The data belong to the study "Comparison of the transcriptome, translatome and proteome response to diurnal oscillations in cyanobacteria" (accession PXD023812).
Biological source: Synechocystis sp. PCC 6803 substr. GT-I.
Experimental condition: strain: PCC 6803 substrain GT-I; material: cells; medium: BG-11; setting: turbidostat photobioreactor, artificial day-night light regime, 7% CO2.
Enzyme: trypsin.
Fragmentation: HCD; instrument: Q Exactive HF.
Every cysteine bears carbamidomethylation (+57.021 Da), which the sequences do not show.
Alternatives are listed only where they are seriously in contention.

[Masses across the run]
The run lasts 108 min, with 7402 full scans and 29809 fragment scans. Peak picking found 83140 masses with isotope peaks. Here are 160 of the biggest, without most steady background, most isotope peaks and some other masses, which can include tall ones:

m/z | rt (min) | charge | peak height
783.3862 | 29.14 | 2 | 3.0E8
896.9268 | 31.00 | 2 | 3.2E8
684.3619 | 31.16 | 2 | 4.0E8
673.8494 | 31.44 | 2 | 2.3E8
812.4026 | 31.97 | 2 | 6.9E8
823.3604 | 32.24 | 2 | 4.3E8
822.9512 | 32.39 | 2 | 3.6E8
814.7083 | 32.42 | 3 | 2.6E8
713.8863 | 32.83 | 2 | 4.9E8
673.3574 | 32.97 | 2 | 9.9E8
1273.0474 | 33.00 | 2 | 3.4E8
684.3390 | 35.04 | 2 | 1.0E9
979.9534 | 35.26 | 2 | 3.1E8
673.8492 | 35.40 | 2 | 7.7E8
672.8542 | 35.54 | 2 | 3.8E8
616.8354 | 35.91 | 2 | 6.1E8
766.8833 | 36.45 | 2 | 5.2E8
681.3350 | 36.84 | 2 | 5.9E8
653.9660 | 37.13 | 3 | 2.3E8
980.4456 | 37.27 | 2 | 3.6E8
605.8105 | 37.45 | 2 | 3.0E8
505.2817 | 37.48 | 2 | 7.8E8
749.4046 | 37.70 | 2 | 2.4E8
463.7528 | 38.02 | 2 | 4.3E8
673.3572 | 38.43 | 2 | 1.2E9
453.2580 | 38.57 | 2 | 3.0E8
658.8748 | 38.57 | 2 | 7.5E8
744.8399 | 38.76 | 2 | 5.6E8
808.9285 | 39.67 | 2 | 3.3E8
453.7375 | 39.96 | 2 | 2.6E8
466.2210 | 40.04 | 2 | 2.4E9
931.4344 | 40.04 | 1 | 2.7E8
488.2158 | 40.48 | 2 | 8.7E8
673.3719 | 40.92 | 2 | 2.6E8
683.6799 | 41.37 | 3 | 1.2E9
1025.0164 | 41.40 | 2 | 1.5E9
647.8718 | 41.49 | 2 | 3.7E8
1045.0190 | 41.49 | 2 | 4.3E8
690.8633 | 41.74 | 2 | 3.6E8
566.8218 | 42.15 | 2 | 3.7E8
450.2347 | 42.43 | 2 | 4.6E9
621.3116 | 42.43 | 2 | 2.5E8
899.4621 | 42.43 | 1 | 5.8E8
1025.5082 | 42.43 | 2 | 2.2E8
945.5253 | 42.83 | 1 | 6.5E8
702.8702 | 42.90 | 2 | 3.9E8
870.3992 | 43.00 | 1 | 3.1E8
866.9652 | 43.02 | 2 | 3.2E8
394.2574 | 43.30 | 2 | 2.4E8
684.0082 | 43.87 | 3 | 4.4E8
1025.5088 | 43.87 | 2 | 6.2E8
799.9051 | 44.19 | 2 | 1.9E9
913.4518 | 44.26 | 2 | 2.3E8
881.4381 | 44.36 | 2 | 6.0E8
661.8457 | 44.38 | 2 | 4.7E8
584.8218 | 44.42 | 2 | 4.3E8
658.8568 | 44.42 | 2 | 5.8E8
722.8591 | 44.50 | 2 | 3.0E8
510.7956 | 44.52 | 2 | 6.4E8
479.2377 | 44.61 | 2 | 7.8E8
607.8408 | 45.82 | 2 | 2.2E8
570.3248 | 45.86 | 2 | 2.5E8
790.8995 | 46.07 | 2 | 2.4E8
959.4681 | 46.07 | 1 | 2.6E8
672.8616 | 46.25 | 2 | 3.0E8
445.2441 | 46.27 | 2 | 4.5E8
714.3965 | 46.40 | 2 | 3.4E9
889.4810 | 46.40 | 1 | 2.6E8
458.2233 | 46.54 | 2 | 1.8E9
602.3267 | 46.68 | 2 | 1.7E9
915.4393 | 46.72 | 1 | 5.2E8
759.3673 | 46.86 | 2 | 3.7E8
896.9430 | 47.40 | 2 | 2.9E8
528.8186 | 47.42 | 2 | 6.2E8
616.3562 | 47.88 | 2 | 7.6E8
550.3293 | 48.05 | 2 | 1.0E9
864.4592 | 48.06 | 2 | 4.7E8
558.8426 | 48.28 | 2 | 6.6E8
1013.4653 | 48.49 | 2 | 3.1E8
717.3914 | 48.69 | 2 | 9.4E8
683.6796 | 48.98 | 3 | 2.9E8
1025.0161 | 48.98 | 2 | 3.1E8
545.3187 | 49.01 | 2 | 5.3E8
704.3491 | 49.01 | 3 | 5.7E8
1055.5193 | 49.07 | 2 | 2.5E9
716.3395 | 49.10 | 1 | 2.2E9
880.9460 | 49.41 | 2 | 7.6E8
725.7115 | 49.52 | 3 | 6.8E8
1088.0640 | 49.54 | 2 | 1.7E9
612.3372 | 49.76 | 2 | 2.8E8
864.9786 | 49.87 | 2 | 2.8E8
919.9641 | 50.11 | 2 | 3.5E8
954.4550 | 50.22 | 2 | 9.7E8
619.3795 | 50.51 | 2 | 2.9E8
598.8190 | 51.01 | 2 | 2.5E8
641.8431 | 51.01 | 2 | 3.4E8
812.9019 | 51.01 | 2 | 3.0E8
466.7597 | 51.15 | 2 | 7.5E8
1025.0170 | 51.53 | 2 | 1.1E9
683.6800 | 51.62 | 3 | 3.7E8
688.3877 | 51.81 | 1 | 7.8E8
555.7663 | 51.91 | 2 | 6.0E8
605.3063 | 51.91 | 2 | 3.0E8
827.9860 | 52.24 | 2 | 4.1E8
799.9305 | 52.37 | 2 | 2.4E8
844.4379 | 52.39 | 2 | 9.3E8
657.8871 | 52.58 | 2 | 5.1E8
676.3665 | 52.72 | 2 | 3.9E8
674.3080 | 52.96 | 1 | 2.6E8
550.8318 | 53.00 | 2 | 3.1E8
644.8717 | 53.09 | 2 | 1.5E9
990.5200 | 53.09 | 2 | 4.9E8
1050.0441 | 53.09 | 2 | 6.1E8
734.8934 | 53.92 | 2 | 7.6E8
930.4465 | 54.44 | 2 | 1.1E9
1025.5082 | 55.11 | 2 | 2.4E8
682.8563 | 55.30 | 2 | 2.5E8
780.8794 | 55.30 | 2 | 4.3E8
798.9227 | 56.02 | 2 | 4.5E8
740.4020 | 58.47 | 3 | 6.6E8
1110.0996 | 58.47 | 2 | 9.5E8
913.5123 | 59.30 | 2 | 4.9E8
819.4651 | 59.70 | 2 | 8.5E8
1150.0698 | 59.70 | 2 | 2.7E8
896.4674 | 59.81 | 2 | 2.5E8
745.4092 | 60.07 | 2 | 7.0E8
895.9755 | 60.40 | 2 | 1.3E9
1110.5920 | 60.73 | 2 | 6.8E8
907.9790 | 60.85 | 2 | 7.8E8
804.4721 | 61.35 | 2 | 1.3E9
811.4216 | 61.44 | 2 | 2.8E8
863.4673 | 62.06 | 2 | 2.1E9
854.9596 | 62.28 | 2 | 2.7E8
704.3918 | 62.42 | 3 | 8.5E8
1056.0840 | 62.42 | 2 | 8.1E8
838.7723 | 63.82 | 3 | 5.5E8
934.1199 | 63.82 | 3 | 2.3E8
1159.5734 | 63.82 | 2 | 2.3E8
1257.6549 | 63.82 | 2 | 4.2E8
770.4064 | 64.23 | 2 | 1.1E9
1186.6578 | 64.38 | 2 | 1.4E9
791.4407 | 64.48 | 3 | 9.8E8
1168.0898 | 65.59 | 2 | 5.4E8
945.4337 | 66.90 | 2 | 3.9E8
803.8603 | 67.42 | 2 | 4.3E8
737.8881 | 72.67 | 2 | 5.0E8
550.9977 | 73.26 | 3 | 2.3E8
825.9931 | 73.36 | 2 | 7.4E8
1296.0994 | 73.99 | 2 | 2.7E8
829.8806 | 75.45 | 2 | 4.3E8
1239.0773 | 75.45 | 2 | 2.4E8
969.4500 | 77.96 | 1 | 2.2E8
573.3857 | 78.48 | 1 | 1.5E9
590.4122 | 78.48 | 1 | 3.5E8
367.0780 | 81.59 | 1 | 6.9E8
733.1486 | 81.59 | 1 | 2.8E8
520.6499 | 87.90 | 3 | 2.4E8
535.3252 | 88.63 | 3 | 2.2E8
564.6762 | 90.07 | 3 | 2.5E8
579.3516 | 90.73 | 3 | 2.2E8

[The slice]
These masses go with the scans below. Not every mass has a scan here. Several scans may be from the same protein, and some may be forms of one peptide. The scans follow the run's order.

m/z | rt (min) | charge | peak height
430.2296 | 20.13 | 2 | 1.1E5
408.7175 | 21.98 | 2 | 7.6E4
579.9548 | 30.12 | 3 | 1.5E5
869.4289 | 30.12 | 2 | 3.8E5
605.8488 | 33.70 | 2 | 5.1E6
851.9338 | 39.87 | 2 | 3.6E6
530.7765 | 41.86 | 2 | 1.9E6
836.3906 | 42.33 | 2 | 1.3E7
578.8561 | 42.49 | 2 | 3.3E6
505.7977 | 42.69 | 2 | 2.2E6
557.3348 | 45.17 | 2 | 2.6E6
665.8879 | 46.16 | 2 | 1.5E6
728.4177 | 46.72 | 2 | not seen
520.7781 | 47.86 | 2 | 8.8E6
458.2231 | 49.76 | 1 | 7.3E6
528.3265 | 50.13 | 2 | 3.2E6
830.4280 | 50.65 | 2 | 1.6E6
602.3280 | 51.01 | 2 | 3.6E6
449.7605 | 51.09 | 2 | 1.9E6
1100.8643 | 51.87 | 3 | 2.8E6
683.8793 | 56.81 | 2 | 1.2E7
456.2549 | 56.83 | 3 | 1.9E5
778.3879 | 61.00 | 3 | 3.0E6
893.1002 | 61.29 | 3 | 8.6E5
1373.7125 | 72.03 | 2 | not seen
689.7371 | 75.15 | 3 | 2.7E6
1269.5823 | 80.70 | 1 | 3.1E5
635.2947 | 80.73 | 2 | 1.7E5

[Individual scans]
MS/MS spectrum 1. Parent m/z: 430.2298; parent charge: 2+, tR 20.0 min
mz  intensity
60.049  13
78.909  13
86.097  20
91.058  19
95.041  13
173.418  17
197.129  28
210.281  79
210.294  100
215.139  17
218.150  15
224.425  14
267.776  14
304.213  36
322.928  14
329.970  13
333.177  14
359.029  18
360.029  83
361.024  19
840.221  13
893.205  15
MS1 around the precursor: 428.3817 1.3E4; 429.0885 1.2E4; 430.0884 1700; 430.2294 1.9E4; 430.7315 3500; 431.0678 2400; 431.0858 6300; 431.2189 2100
Peptide: not identified

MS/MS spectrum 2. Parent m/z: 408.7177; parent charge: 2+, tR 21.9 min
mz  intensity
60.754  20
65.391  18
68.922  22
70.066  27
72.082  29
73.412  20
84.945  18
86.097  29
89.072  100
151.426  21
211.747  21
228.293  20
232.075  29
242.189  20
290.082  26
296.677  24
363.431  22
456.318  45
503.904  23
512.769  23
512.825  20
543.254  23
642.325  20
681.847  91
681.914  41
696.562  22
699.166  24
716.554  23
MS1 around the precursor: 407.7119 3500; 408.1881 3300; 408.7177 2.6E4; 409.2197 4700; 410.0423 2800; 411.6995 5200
Peptide: ACEPVLK (prob. 30%); or none of these (prob. 70%)
Protein: Large ribosomal subunit protein uL22 (rplV, P73315), if the peptide is right
Marked peaks: imm P (70.066), imm V (72.082), imm L/I (86.097), b2 (232.075), y2-H2O (242.189), y4 (456.318)

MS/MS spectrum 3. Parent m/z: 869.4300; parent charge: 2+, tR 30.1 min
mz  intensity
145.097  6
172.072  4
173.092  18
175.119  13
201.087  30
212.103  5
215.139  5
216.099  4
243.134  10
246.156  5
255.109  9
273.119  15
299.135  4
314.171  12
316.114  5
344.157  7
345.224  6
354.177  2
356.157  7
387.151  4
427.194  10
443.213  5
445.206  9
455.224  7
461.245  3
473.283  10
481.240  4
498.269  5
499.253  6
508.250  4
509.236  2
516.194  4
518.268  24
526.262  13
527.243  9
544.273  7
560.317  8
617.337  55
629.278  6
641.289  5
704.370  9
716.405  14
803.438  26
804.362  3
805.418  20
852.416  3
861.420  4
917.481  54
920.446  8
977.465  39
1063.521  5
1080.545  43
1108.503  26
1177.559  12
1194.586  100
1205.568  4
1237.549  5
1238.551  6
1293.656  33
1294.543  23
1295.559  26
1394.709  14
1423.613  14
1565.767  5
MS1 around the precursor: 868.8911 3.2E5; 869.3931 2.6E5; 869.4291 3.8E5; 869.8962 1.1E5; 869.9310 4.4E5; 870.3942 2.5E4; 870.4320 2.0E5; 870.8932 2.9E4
Peptide: ATGNTVNYNSVGSGAGIR (prob. 99%)
Protein: Phosphate-binding protein (pstS, P73785)
Marked peaks: a2 (145.097), int(GN) (172.072), b2 (173.092), y1 (175.119), b3-H2O (212.103), int(NT) (216.099), int(TGN-H2O) (255.109), int(TGN) (273.119), b4 (344.157), y3 (345.224), b5-H2O (427.194), b5 (445.206), y5 (473.283), b6-H2O (526.262), b6-NH3 (527.243), b6 (544.273), y6 (560.317), y7 (617.337), b7-NH3 (641.289), y8 (716.405), y9 (803.438), y10 (917.481), y11-NH3 (1063.521), y11 (1080.545), y12-NH3 (1177.559), y12 (1194.586), y13 (1293.656), y14 (1394.709), y16 (1565.767)

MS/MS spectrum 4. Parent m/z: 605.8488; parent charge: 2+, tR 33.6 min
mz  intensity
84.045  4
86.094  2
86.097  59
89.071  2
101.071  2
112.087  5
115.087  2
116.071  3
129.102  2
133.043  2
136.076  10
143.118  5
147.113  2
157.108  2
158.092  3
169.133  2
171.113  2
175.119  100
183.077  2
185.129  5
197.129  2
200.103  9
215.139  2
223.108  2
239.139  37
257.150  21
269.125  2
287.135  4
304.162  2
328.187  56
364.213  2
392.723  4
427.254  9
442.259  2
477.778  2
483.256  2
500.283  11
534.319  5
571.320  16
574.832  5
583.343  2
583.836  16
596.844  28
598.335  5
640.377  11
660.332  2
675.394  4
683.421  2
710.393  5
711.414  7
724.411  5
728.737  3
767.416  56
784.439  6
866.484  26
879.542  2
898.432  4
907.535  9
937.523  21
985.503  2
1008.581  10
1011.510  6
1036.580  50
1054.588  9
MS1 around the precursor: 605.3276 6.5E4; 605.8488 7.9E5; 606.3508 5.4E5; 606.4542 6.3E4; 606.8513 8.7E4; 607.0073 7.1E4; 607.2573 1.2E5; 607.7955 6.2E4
Peptide: [Acetyl]-TIAVGRAPVER (prob. 99%)
Protein: Photosystem II D2 protein (psbD, P09192)
Marked peaks: imm E-H2O (84.045), imm L/I (86.097), imm R-NH3 (112.087), a1 (116.071), int(AV-CO) (143.118), y1-H2O (157.108), y1-NH3 (158.092), int(PV-CO) (169.133), int(AV) (171.113), y1 (175.119), int(IA) (185.129), int(PV) (197.129), b2-H2O (239.139), b2 (257.150), y2-NH3 (287.135), y2 (304.162), b3 (328.187), y6(2+) (364.213), y7(2+) (392.723), b4 (427.254), y8(2+) (442.259), y9(2+) (477.778), y4-NH3 (483.256), y4 (500.283), y10(2+) (534.319), y5 (571.320), precursor-H2O(2+) (596.844), b6 (640.377), a7 (683.421), y6-NH3 (710.393), b7 (711.414), y7-NH3 (767.416), y7 (784.439), y8-NH3 (866.484), a9 (879.542), b9 (907.535), y9-NH3 (937.523), a10 (1008.581), b10 (1036.580)

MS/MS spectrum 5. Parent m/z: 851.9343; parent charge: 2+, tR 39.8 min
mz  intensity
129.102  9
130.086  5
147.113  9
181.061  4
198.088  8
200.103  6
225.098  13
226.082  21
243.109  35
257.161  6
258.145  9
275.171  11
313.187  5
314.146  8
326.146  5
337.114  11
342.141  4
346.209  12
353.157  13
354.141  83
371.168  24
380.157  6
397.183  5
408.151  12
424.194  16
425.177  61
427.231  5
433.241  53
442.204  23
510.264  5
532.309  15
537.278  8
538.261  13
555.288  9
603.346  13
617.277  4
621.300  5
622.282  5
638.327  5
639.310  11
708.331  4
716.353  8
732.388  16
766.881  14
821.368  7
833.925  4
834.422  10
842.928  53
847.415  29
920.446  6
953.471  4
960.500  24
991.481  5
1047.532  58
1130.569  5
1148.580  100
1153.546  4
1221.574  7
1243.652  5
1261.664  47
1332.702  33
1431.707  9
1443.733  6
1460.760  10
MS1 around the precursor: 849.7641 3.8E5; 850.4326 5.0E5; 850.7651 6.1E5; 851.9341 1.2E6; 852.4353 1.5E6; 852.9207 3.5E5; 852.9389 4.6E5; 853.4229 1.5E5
Peptide: QNQALTSLDEAVSAQK (prob. 99%)
Protein: Sll1830 protein (sll1830, P73120)
Marked peaks: y1-H2O (129.102), y1-NH3 (130.086), y1 (147.113), int(QA) (200.103), b2-H2O (225.098), b2-NH3 (226.082), b2 (243.109), y2-H2O (257.161), y2-NH3 (258.145), y2 (275.171), int(QAL) (313.187), int(NQA) (314.146), y3 (346.209), b3-H2O (353.157), b3-NH3 (354.141), b3 (371.168), b4-H2O (424.194), b4-NH3 (425.177), int(NQAL) (427.231), y4 (433.241), b4 (442.204), y5 (532.309), b5-H2O (537.278), b5-NH3 (538.261), b5 (555.288), y6 (603.346), b6-H2O (638.327), b6-NH3 (639.310), y7 (732.388), precursor-H2O(2+) (842.928), y8 (847.415), b9-H2O (953.471), y9 (960.500), y10 (1047.532), y11-H2O (1130.569), y11 (1148.580), b11-H2O (1153.546), y12-H2O (1243.652), y12 (1261.664), y13 (1332.702), y14-NH3 (1443.733), y14 (1460.760)

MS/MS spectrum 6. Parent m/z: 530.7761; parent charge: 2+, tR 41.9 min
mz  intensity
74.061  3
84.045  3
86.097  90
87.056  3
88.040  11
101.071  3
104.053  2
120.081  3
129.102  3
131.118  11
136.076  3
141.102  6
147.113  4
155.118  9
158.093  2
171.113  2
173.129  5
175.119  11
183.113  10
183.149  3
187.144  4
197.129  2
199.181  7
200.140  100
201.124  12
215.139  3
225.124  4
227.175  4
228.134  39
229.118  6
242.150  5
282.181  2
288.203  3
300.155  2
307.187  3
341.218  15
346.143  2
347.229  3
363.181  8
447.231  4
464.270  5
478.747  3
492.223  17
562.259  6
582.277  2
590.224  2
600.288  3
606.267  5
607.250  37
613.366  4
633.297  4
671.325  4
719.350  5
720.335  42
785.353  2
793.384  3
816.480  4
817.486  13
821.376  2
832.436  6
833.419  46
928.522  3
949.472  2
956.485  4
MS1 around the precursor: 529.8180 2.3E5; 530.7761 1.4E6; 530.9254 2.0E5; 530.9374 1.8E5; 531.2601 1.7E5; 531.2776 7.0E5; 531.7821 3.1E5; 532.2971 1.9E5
Peptide: NILLN[Deamidated]EGMR (prob. 99%)
Protein: Photosystem II D2 protein (psbD, P09192)
Marked peaks: imm E-H2O (84.045), imm L/I (86.097), a1 (87.056), imm M (104.053), y1-NH3 (158.093), y1 (175.119), int(IL-CO) (199.181), a2 (200.140), int(LN[Deamidated]-CO) (201.124), int(IL) (227.175), b2 (228.134), int(LN[Deamidated]) (229.118), b3 (341.218), y3 (363.181), y4 (492.223), y5-NH3 (590.224), y5 (607.250), y6 (720.335), y7 (833.419)

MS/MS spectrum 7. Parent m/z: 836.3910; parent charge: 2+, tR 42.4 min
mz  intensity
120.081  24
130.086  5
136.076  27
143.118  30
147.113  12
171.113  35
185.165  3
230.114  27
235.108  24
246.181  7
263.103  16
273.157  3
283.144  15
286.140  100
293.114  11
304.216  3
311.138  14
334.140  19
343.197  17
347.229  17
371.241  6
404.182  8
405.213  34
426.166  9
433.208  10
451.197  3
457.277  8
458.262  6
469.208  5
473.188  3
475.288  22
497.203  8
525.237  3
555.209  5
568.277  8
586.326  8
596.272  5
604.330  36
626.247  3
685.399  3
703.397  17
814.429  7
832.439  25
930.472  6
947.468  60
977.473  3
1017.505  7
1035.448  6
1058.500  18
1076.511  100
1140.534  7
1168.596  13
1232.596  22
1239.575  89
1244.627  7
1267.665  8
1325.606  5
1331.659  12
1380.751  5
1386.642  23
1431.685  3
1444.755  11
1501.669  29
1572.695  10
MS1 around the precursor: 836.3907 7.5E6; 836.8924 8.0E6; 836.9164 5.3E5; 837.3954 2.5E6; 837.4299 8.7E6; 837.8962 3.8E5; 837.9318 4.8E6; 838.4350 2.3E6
Peptide: VADFYEDEVEQTVK (prob. 99%)
Protein: Pilin biogenesis protein (pilC, P74465)
Marked peaks: imm F (120.081), y1-NH3 (130.086), imm Y (136.076), a2 (143.118), y1 (147.113), b2 (171.113), int(QT) (230.114), int(DF-CO) (235.108), y2 (246.181), int(DF) (263.103), int(FY-CO) (283.144), b3 (286.140), int(YE) (293.114), int(FY) (311.138), int(ADF) (334.140), y3 (347.229), a4 (405.213), int(DFY) (426.166), b4 (433.208), y4-H2O (457.277), y4-NH3 (458.262), int(EDEV) (473.188), y4 (475.288), int(ADFY) (497.203), int(DFYE) (555.209), a5 (568.277), b5 (596.272), y5 (604.330), y6 (703.397), y7-H2O (814.429), y7 (832.439), y8 (947.468), y9-H2O (1058.500), y9 (1076.511), y10 (1239.575), y11 (1386.642), y12 (1501.669), y13 (1572.695)

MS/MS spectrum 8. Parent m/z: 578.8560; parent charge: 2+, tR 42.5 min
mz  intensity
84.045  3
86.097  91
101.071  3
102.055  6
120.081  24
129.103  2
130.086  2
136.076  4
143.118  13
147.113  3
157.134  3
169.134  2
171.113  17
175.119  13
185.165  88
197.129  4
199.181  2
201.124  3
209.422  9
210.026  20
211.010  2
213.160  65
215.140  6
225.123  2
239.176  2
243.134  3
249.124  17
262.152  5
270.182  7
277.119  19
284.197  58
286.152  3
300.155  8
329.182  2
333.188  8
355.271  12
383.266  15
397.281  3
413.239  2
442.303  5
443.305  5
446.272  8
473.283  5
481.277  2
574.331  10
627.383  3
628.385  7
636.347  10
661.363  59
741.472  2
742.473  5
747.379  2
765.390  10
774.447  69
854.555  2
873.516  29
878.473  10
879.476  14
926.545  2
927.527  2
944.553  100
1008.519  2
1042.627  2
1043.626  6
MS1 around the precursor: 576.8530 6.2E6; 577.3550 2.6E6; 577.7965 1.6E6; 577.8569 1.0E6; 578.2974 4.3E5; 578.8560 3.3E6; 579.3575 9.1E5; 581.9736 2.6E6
Peptide: IVAVISQIASR (prob. 99%)
Protein: Methyl-accepting chemotaxis protein (mcpA, P73008)
Marked peaks: imm Q-NH3 (84.045), imm L/I (86.097), imm Q (101.071), int(VA-CO) (143.118), int(VA) (171.113), y1 (175.119), a2 (185.165), int(IS) (201.124), b2 (213.160), y2 (262.152), int(VAV) (270.182), b3 (284.197), int(ISQ) (329.182), y3 (333.188), a4 (355.271), b4 (383.266), y4 (446.272), y5 (574.331), y6 (661.363), y7 (774.447), y8 (873.516), y9-H2O (926.545), y9-NH3 (927.527), y9 (944.553), y10 (1043.626)

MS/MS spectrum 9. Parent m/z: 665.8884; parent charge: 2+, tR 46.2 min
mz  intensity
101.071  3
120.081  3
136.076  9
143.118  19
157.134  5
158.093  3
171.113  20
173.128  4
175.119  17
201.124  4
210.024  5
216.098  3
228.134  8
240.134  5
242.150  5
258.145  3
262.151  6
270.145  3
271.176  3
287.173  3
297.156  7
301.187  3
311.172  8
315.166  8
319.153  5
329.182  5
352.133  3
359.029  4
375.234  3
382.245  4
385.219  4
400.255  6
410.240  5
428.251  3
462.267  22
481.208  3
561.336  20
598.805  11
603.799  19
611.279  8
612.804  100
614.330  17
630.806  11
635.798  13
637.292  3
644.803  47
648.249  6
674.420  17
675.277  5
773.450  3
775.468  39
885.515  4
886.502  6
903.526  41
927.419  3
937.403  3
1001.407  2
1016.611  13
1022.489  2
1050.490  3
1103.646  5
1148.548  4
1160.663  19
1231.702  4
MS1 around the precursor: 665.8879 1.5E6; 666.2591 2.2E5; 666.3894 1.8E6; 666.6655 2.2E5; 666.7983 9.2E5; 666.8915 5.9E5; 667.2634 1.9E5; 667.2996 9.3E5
Peptide: VAGSLQTLVSISR (prob. 99%)
Protein: Methyl-accepting chemotaxis protein (mcpA, P73008)
Marked peaks: imm Q (101.071), a2 (143.118), y1-NH3 (158.093), b2 (171.113), int(SL-CO) (173.128), y1 (175.119), int(SL) (201.124), int(AGS) (216.098), b3 (228.134), int(GSL-H2O) (240.134), int(LQ) (242.150), int(GSL) (258.145), y2 (262.151), a4 (287.173), b4-H2O (297.156), int(SLQ-H2O) (311.172), b4 (315.166), int(SLQ) (329.182), y3 (375.234), a5 (400.255), b5-H2O (410.240), b5 (428.251), y4 (462.267), y5 (561.336), y6 (674.420), y7 (775.468), y8-H2O (885.515), y8-NH3 (886.502), y8 (903.526), y9 (1016.611), y10 (1103.646), y11 (1160.663), y12 (1231.702)

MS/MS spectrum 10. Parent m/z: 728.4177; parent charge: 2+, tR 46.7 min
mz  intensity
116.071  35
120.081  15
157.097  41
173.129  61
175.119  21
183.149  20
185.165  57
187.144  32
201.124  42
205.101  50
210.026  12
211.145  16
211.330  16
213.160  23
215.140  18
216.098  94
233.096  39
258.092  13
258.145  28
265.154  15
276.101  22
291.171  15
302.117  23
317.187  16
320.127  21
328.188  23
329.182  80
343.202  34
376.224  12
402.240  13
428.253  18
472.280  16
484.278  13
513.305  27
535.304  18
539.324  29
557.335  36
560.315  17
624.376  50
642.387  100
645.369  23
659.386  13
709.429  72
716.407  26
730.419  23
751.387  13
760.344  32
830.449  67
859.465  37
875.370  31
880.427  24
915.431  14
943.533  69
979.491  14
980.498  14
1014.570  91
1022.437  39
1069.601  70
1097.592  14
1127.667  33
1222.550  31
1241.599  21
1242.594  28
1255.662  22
Peptide: TNLLALNASIQAAR (prob. 99%)
Protein: Methyl-accepting chemotaxis protein (mcpA, P73008)
Marked peaks: y1 (175.119), b2 (216.098), b3 (329.182), b5 (513.305), y6 (645.369), y7 (716.407), y8 (830.449), y9 (943.533), y10 (1014.570)

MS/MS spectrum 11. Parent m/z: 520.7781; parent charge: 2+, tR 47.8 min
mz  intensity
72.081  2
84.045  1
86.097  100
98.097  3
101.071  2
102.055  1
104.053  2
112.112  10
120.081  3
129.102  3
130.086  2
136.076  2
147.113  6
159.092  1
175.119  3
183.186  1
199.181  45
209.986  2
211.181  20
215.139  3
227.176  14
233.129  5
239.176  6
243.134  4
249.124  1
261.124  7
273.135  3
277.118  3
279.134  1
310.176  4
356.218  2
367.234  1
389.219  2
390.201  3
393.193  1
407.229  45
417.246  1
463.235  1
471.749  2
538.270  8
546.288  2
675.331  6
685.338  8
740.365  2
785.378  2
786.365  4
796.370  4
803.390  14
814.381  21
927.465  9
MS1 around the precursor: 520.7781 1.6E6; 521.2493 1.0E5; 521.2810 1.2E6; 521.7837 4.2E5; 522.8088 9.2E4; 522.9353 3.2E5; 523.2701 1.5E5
Peptide: ILEFMPYK (prob. 99%)
Protein: Large ribosomal subunit protein uL22 (rplV, P73315)
Marked peaks: imm E-H2O (84.045), imm L/I (86.097), imm E (102.055), imm M (104.053), imm F (120.081), y1-H2O (129.102), y1-NH3 (130.086), imm Y (136.076), y1 (147.113), a2 (199.181), int(LE-CO) (215.139), b2 (227.176), int(LE) (243.134), int(EF-CO) (249.124), y4-NH3(2+) (261.124), int(EF) (277.118), y2 (310.176), b3 (356.218), y3-H2O (389.219), y3-NH3 (390.201), y3 (407.229), y4 (538.270), y5 (685.338), y6-H2O (796.370), y6 (814.381), y7 (927.465)

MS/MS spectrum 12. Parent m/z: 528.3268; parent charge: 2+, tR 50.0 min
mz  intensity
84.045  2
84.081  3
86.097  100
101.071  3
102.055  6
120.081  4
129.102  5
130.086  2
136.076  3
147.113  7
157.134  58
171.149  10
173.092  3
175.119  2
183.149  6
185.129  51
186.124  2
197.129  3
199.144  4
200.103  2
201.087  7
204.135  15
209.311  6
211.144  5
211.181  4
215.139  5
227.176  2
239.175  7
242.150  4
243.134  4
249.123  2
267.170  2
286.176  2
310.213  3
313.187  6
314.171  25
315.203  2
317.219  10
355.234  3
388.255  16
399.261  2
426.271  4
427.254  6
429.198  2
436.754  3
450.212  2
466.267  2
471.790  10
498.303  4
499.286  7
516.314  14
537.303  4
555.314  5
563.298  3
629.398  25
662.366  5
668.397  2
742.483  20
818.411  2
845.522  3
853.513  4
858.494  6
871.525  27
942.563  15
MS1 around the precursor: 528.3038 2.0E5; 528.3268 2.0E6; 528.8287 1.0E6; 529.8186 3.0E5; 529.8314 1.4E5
Peptide: LAELLQALGK (prob. 99%)
Protein: Ribosomal protein uS12 methylthiotransferase RimO (rimO, Q55803)
Marked peaks: imm E-H2O (84.045), imm K-NH3 (84.081), imm L/I (86.097), imm Q (101.071), imm E (102.055), y1-H2O (129.102), y1-NH3 (130.086), y1 (147.113), a2 (157.134), int(AE-CO) (173.092), b2 (185.129), y2-H2O (186.124), int(QA) (200.103), int(AE) (201.087), y2 (204.135), int(EL-CO) (215.139), int(LL) (227.176), int(LQ) (242.150), int(EL) (243.134), a3 (286.176), int(LQA) (313.187), b3 (314.171), y6(2+) (315.203), y3 (317.219), int(LLQ) (355.234), y4 (388.255), a4 (399.261), int(LLQA) (426.271), b4 (427.254), y5-NH3 (499.286), y5 (516.314), y6 (629.398), b6 (668.397), y7 (742.483), y8-H2O (853.513), y8 (871.525), y9 (942.563)

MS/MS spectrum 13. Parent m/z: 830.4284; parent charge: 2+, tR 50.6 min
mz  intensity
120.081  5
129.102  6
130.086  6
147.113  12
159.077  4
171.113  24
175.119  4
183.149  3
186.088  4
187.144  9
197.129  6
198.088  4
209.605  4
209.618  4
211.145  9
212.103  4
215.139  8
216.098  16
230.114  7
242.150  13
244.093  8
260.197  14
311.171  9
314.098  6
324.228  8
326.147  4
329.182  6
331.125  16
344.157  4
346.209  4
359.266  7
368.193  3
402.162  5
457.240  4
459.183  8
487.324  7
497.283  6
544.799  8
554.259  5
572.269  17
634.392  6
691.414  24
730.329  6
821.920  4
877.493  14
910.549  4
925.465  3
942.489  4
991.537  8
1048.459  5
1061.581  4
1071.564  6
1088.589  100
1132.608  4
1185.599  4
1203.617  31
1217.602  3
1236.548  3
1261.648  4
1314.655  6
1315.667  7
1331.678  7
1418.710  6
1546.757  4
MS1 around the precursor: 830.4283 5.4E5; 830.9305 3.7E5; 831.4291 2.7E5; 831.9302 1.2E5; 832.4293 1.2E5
Peptide: IGASQDPNWGFQVLK (prob. 99%)
Protein: Phosphate-binding protein (pstS, P73785)
Marked peaks: imm F (120.081), y1-H2O (129.102), y1-NH3 (130.086), y1 (147.113), int(AS) (159.077), b2 (171.113), int(SQ-H2O) (198.088), int(PN) (212.103), int(SQ) (216.098), b3 (242.150), int(QD) (244.093), y2 (260.197), b4-H2O (311.171), b4 (329.182), int(SQD) (331.125), int(GASQ) (344.157), y3 (359.266), int(ASQD) (402.162), b5 (457.240), y4 (487.324), y9(2+) (544.799), b6-H2O (554.259), b6 (572.269), y5 (634.392), y6 (691.414), int(PNWGFQ) (730.329), precursor-NH3(2+) (821.920), y7 (877.493), y8 (991.537), y9-NH3 (1071.564), y9 (1088.589), y10-H2O (1185.599), y10 (1203.617), y11-NH3 (1314.655), y11-NH3 isotope (1315.667), y11 (1331.678), y12 (1418.710), y14 (1546.757)

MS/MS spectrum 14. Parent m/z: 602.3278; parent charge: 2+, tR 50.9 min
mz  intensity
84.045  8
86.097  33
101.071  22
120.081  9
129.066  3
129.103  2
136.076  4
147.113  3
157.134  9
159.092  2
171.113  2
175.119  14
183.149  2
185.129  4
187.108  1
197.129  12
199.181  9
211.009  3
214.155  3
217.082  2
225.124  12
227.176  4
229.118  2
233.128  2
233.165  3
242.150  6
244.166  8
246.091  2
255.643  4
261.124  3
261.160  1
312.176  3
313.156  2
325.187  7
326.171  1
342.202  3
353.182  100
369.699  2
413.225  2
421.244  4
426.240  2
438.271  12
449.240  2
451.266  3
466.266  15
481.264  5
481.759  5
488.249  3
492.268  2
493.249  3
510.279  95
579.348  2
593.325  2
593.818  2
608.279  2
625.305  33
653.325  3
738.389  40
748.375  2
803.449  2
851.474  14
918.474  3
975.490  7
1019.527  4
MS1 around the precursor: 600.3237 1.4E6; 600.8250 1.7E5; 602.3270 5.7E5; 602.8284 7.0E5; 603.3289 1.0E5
Peptide: [Gln->pyro-Glu]-QLQILDPTHR (prob. 99%)
Protein: ATP phosphoribosyltransferase (hisG, Q55503)
Marked peaks: a1 (84.045), imm L/I (86.097), imm Q (101.071), y1 (175.119), a2 (197.129), int(IL-CO) (199.181), int(LQ-CO) (214.155), b2 (225.124), int(IL) (227.176), int(LD) (229.118), int(LQ) (242.150), y2 (312.176), y5(2+) (313.156), a3 (325.187), int(LDP) (326.171), int(ILD) (342.202), b3 (353.182), y6(2+) (369.699), y3 (413.225), y7(2+) (426.240), a4 (438.271), b4-NH3 (449.240), b4 (466.266), y8-H2O(2+) (481.264), y8-NH3(2+) (481.759), y4-H2O (492.268), y4-NH3 (493.249), y4 (510.279), b5 (579.348), precursor-H2O(2+) (593.325), precursor-NH3(2+) (593.818), y5-NH3 (608.279), y5 (625.305), y6 (738.389), y7 (851.474)

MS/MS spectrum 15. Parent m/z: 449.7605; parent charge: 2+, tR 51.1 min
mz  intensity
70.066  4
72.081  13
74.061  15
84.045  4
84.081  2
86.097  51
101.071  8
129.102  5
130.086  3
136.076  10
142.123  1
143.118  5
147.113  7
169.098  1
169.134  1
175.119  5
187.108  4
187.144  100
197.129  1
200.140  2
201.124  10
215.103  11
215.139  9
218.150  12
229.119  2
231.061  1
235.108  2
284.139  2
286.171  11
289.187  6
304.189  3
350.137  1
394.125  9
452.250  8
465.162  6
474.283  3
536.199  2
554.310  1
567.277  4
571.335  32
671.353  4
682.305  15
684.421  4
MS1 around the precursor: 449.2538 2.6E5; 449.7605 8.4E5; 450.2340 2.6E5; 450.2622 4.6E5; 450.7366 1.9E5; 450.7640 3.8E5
Peptide: VDIPWIR (prob. 98%)
Protein: Ribosomal protein uS12 methylthiotransferase RimO (rimO, Q55803)
Marked peaks: imm P (70.066), imm V (72.081), imm L/I (86.097), y1 (175.119), a2 (187.108), b2 (215.103), y4(2+) (286.171), y3 (474.283), y4-NH3 (554.310), y4 (571.335), y5 (684.421)

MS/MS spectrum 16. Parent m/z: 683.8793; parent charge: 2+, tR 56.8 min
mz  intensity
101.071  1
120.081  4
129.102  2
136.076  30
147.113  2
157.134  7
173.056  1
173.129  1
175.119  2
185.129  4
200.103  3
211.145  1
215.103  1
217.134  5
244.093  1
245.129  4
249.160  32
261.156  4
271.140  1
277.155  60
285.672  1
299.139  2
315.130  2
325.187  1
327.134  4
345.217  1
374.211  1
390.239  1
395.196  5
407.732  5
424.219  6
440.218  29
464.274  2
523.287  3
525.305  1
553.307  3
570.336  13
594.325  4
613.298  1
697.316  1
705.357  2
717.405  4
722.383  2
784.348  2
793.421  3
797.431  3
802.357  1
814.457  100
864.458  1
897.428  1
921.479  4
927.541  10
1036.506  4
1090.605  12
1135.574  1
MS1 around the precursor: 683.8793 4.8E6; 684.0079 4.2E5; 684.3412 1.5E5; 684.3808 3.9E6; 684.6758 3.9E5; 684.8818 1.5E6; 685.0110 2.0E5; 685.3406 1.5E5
Peptide: LYYLPFPVQAR (prob. 99%)
Protein: Sll1830 protein (sll1830, P73120)
Marked peaks: imm Q (101.071), imm F (120.081), imm Y (136.076), y1 (175.119), int(QA) (200.103), int(LP) (211.145), int(PF-CO) (217.134), int(PF) (245.129), a2 (249.160), b2 (277.155), y5(2+) (285.672), int(YY-CO) (299.139), int(PVQ) (325.187), int(YY) (327.134), y3 (374.211), y7(2+) (407.732), b3 (440.218), y8(2+) (464.274), a4 (525.305), b4 (553.307), y5 (570.336), y6 (717.405), b6 (797.431), y7 (814.457), y8 (927.541), y9 (1090.605)

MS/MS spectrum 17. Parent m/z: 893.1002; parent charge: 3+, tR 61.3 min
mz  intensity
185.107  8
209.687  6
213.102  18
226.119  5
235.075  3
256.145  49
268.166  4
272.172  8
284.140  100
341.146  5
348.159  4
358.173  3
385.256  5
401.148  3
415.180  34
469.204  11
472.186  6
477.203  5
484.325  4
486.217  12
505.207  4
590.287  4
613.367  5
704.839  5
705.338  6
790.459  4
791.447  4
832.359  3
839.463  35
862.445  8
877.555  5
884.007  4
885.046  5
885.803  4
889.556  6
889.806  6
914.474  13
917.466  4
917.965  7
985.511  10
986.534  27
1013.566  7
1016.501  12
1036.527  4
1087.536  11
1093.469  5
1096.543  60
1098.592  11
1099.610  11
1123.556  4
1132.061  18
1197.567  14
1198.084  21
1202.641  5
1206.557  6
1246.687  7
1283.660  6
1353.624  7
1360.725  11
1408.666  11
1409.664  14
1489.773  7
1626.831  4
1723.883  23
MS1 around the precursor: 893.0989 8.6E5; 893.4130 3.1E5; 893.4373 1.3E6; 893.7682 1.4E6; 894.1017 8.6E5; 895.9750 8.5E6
Peptide: [Delta:H(2)C(2)]-AWMAPQDQPHENFIFPEEVLPR (prob. 85%); or none of these (prob. 15%)
Protein: Photosystem II D2 protein (psbD, P09192)
Marked peaks: int(PQ) (226.119), a2 (256.145), y2 (272.172), b2 (284.140), int(PQD) (341.146), y3 (385.256), b3 (415.180), int(PQDQ) (469.204), y4 (484.325), b4 (486.217), y5 (613.367), y7 (839.463), y14(2+) (862.445), y15-H2O(2+) (917.466), y15-NH3(2+) (917.965), y8 (986.534), y18-H2O(2+) (1087.536), y18(2+) (1096.543), y9 (1099.610), y19-NH3(2+) (1123.556), y19(2+) (1132.061), y10 (1246.687), y11 (1360.725), y12 (1489.773), y13 (1626.831), y14 (1723.883)

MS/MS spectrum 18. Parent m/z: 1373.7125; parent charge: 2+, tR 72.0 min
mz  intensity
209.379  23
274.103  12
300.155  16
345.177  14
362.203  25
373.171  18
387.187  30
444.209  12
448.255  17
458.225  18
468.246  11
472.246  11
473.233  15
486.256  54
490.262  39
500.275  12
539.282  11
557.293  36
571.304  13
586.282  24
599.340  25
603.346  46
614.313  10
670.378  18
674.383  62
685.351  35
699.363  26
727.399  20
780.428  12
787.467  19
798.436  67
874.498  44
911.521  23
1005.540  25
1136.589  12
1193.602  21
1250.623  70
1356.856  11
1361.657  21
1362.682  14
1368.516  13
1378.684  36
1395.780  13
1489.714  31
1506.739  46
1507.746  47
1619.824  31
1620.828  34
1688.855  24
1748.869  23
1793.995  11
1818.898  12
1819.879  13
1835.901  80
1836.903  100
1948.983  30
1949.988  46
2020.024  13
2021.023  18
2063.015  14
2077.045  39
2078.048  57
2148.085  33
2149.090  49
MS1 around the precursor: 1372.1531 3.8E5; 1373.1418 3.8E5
Peptide: VISDAIAGAISEIQQGGMMSLALQQSK (prob. 99%)
Protein: Pilin biogenesis protein (pilC, P74465)
Marked peaks: int(SDA) (274.103), int(DAI) (300.155), y3-NH3 (345.177), y3 (362.203), int(ISDA) (387.187), int(SEIQ) (458.225), b5-H2O (468.246), y4-NH3 (473.233), b5 (486.256), y4 (490.262), b6 (599.340), y5 (603.346), b7 (670.378), y6 (674.383), b8 (727.399), b9-H2O (780.428), y7 (787.467), b9 (798.436), y8 (874.498), b10 (911.521), y9 (1005.540), y10 (1136.589), y11 (1193.602), y12 (1250.623), y13-NH3 (1361.657), y13 (1378.684), y14-NH3 (1489.714), y14 (1506.739), y14 isotope (1507.746), y15 (1619.824), y15 isotope (1620.828), y16 (1748.869), y17 (1835.901), y17 isotope (1836.903), y18 (1948.983), y18 isotope (1949.988), y19 (2020.024), y19 isotope (2021.023), y20 (2077.045), y20 isotope (2078.048), y21 (2148.085), y21 isotope (2149.090)

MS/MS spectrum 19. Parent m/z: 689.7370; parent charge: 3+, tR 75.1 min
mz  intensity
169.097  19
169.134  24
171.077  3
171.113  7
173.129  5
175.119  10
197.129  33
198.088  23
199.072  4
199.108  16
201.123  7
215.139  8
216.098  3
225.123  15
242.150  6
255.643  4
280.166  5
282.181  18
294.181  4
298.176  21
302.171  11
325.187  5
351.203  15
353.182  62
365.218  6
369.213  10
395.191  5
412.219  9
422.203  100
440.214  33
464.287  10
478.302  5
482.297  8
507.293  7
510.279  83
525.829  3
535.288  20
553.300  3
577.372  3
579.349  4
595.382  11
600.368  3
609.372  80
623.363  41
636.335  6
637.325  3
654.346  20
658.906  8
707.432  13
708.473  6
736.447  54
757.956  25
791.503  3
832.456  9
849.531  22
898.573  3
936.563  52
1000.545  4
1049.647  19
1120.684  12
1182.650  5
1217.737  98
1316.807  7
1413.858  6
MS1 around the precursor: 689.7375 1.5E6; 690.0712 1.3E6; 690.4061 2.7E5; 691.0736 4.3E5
Peptide: [Gln->pyro-Glu]-QLQSLTPVPALSILLPTHR (prob. 99%)
Protein: Sll1830 protein (sll1830, P73120)
Marked peaks: int(PA) (169.097), int(TP-CO) (171.113), int(SL-CO) (173.129), y1 (175.119), a2 (197.129), int(QS-H2O) (198.088), int(TP) (199.108), int(SL) (201.123), int(LT) (215.139), int(QS) (216.098), b2 (225.123), int(LQ) (242.150), y4(2+) (255.643), int(TPV-H2O) (280.166), int(PAL) (282.181), int(PVP) (294.181), int(TPV) (298.176), int(SLT) (302.171), a3 (325.187), b3 (353.182), int(PVPA) (365.218), int(PALS) (369.213), a4 (412.219), b4-H2O (422.203), b4 (440.214), int(PVPAL) (478.302), int(PALSI) (482.297), y4 (510.279), b5-H2O (535.288), b5 (553.300), int(PALSIL) (595.382), y11-H2O(2+) (600.368), y11(2+) (609.372), y5 (623.363), b6-H2O (636.335), b6-NH3 (637.325), b6 (654.346), y12(2+) (658.906), y13(2+) (707.432), y6 (736.447), y14(2+) (757.956), b8-H2O (832.456), y7 (849.531), y8 (936.563), b10-H2O (1000.545), y9 (1049.647), y10 (1120.684), y11 (1217.737), y12 (1316.807), y13 (1413.858)

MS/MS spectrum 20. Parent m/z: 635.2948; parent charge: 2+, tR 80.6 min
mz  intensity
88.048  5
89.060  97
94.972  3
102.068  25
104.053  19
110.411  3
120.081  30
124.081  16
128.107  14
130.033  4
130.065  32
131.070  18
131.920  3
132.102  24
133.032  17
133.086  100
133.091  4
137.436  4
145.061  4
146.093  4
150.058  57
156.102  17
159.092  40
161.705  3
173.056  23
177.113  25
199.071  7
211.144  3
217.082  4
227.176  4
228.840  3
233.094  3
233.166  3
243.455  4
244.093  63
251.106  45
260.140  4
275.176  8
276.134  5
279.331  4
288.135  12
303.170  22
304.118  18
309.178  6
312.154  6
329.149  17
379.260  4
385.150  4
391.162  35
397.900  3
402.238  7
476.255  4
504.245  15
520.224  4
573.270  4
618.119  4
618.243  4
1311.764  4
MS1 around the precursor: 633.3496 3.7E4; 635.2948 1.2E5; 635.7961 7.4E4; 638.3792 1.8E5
Peptide: DGAFILDTWTM (prob. 99%)
Protein: Sll0783 protein (sll0783, Q55950)
Marked peaks: imm M (104.053), imm F (120.081), a2 (145.061), y1 (150.058), imm W (159.092), b2 (173.056), y2-H2O (233.094), b3 (244.093), y2 (251.106), int(GAF) (276.134), b4 (391.162), a5 (476.255), b5 (504.245), y4-H2O (520.224)

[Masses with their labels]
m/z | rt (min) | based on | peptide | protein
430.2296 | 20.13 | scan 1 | not assigned | -
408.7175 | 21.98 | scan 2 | ACEPVLK (only a guess) | rplV, if the peptide is right
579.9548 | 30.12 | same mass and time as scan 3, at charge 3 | ATGNTVNYNSVGSGAGIR | pstS
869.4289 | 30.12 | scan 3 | ATGNTVNYNSVGSGAGIR | pstS
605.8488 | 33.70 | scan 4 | [Acetyl]-TIAVGRAPVER | psbD
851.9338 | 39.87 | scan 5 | QNQALTSLDEAVSAQK | Sll1830 protein (P73120)
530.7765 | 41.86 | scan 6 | NILLN[Deamidated]EGMR | psbD
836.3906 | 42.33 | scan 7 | VADFYEDEVEQTVK | pilC
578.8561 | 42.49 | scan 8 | IVAVISQIASR | mcpA
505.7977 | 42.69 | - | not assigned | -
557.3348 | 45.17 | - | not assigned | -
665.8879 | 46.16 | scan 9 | VAGSLQTLVSISR | mcpA
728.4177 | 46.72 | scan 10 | TNLLALNASIQAAR | mcpA
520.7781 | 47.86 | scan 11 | ILEFMPYK | rplV
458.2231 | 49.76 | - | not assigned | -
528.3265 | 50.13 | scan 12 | LAELLQALGK | rimO
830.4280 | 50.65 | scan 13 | IGASQDPNWGFQVLK | pstS
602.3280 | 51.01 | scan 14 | [Gln->pyro-Glu]-QLQILDPTHR | hisG
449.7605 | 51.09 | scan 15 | VDIPWIR | rimO
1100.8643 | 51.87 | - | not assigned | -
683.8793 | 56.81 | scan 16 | LYYLPFPVQAR | Sll1830 protein (P73120)
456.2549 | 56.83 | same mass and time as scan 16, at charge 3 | LYYLPFPVQAR | Sll1830 protein (P73120)
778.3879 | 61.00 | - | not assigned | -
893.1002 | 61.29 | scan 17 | [Delta:H(2)C(2)]-AWMAPQDQPHENFIFPEEVLPR | psbD
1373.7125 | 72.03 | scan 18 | VISDAIAGAISEIQQGGMMSLALQQSK | pilC
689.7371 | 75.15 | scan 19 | [Gln->pyro-Glu]-QLQSLTPVPALSILLPTHR | Sll1830 protein (P73120)
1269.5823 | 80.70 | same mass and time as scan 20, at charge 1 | DGAFILDTWTM | Sll0783 protein (Q55950)
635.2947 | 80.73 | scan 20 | DGAFILDTWTM | Sll0783 protein (Q55950)

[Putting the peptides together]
- Scans 3 and 13: 2 peptides of Phosphate-binding protein (pstS, P73785). These scans cover residues 53-70 and 179-193 of its 333 residues.
- Scans 4, 6 and 17: 3 peptides of Photosystem II D2 protein (psbD, P09192). These scans cover residues 2-12 and 318-348 of its 352 residues.
- Scans 5, 16 and 19: 3 peptides of Sll1830 protein (sll1830, P73120). These scans cover residues 9-27, 93-103 and 255-270 of its 358 residues.
- Scans 7 and 18: 2 peptides of Pilin biogenesis protein (pilC, P74465). These scans cover residues 196-222 and 248-261 of its 298 residues.
- Scans 8, 9 and 10: 3 peptides of Methyl-accepting chemotaxis protein (mcpA, P73008). These scans cover residues 699-723 and 843-855 of its 869 residues.
- Scans 12 and 15: 2 peptides of Ribosomal protein uS12 methylthiotransferase RimO (rimO, Q55803). These scans cover residues 213-229 of its 443 residues.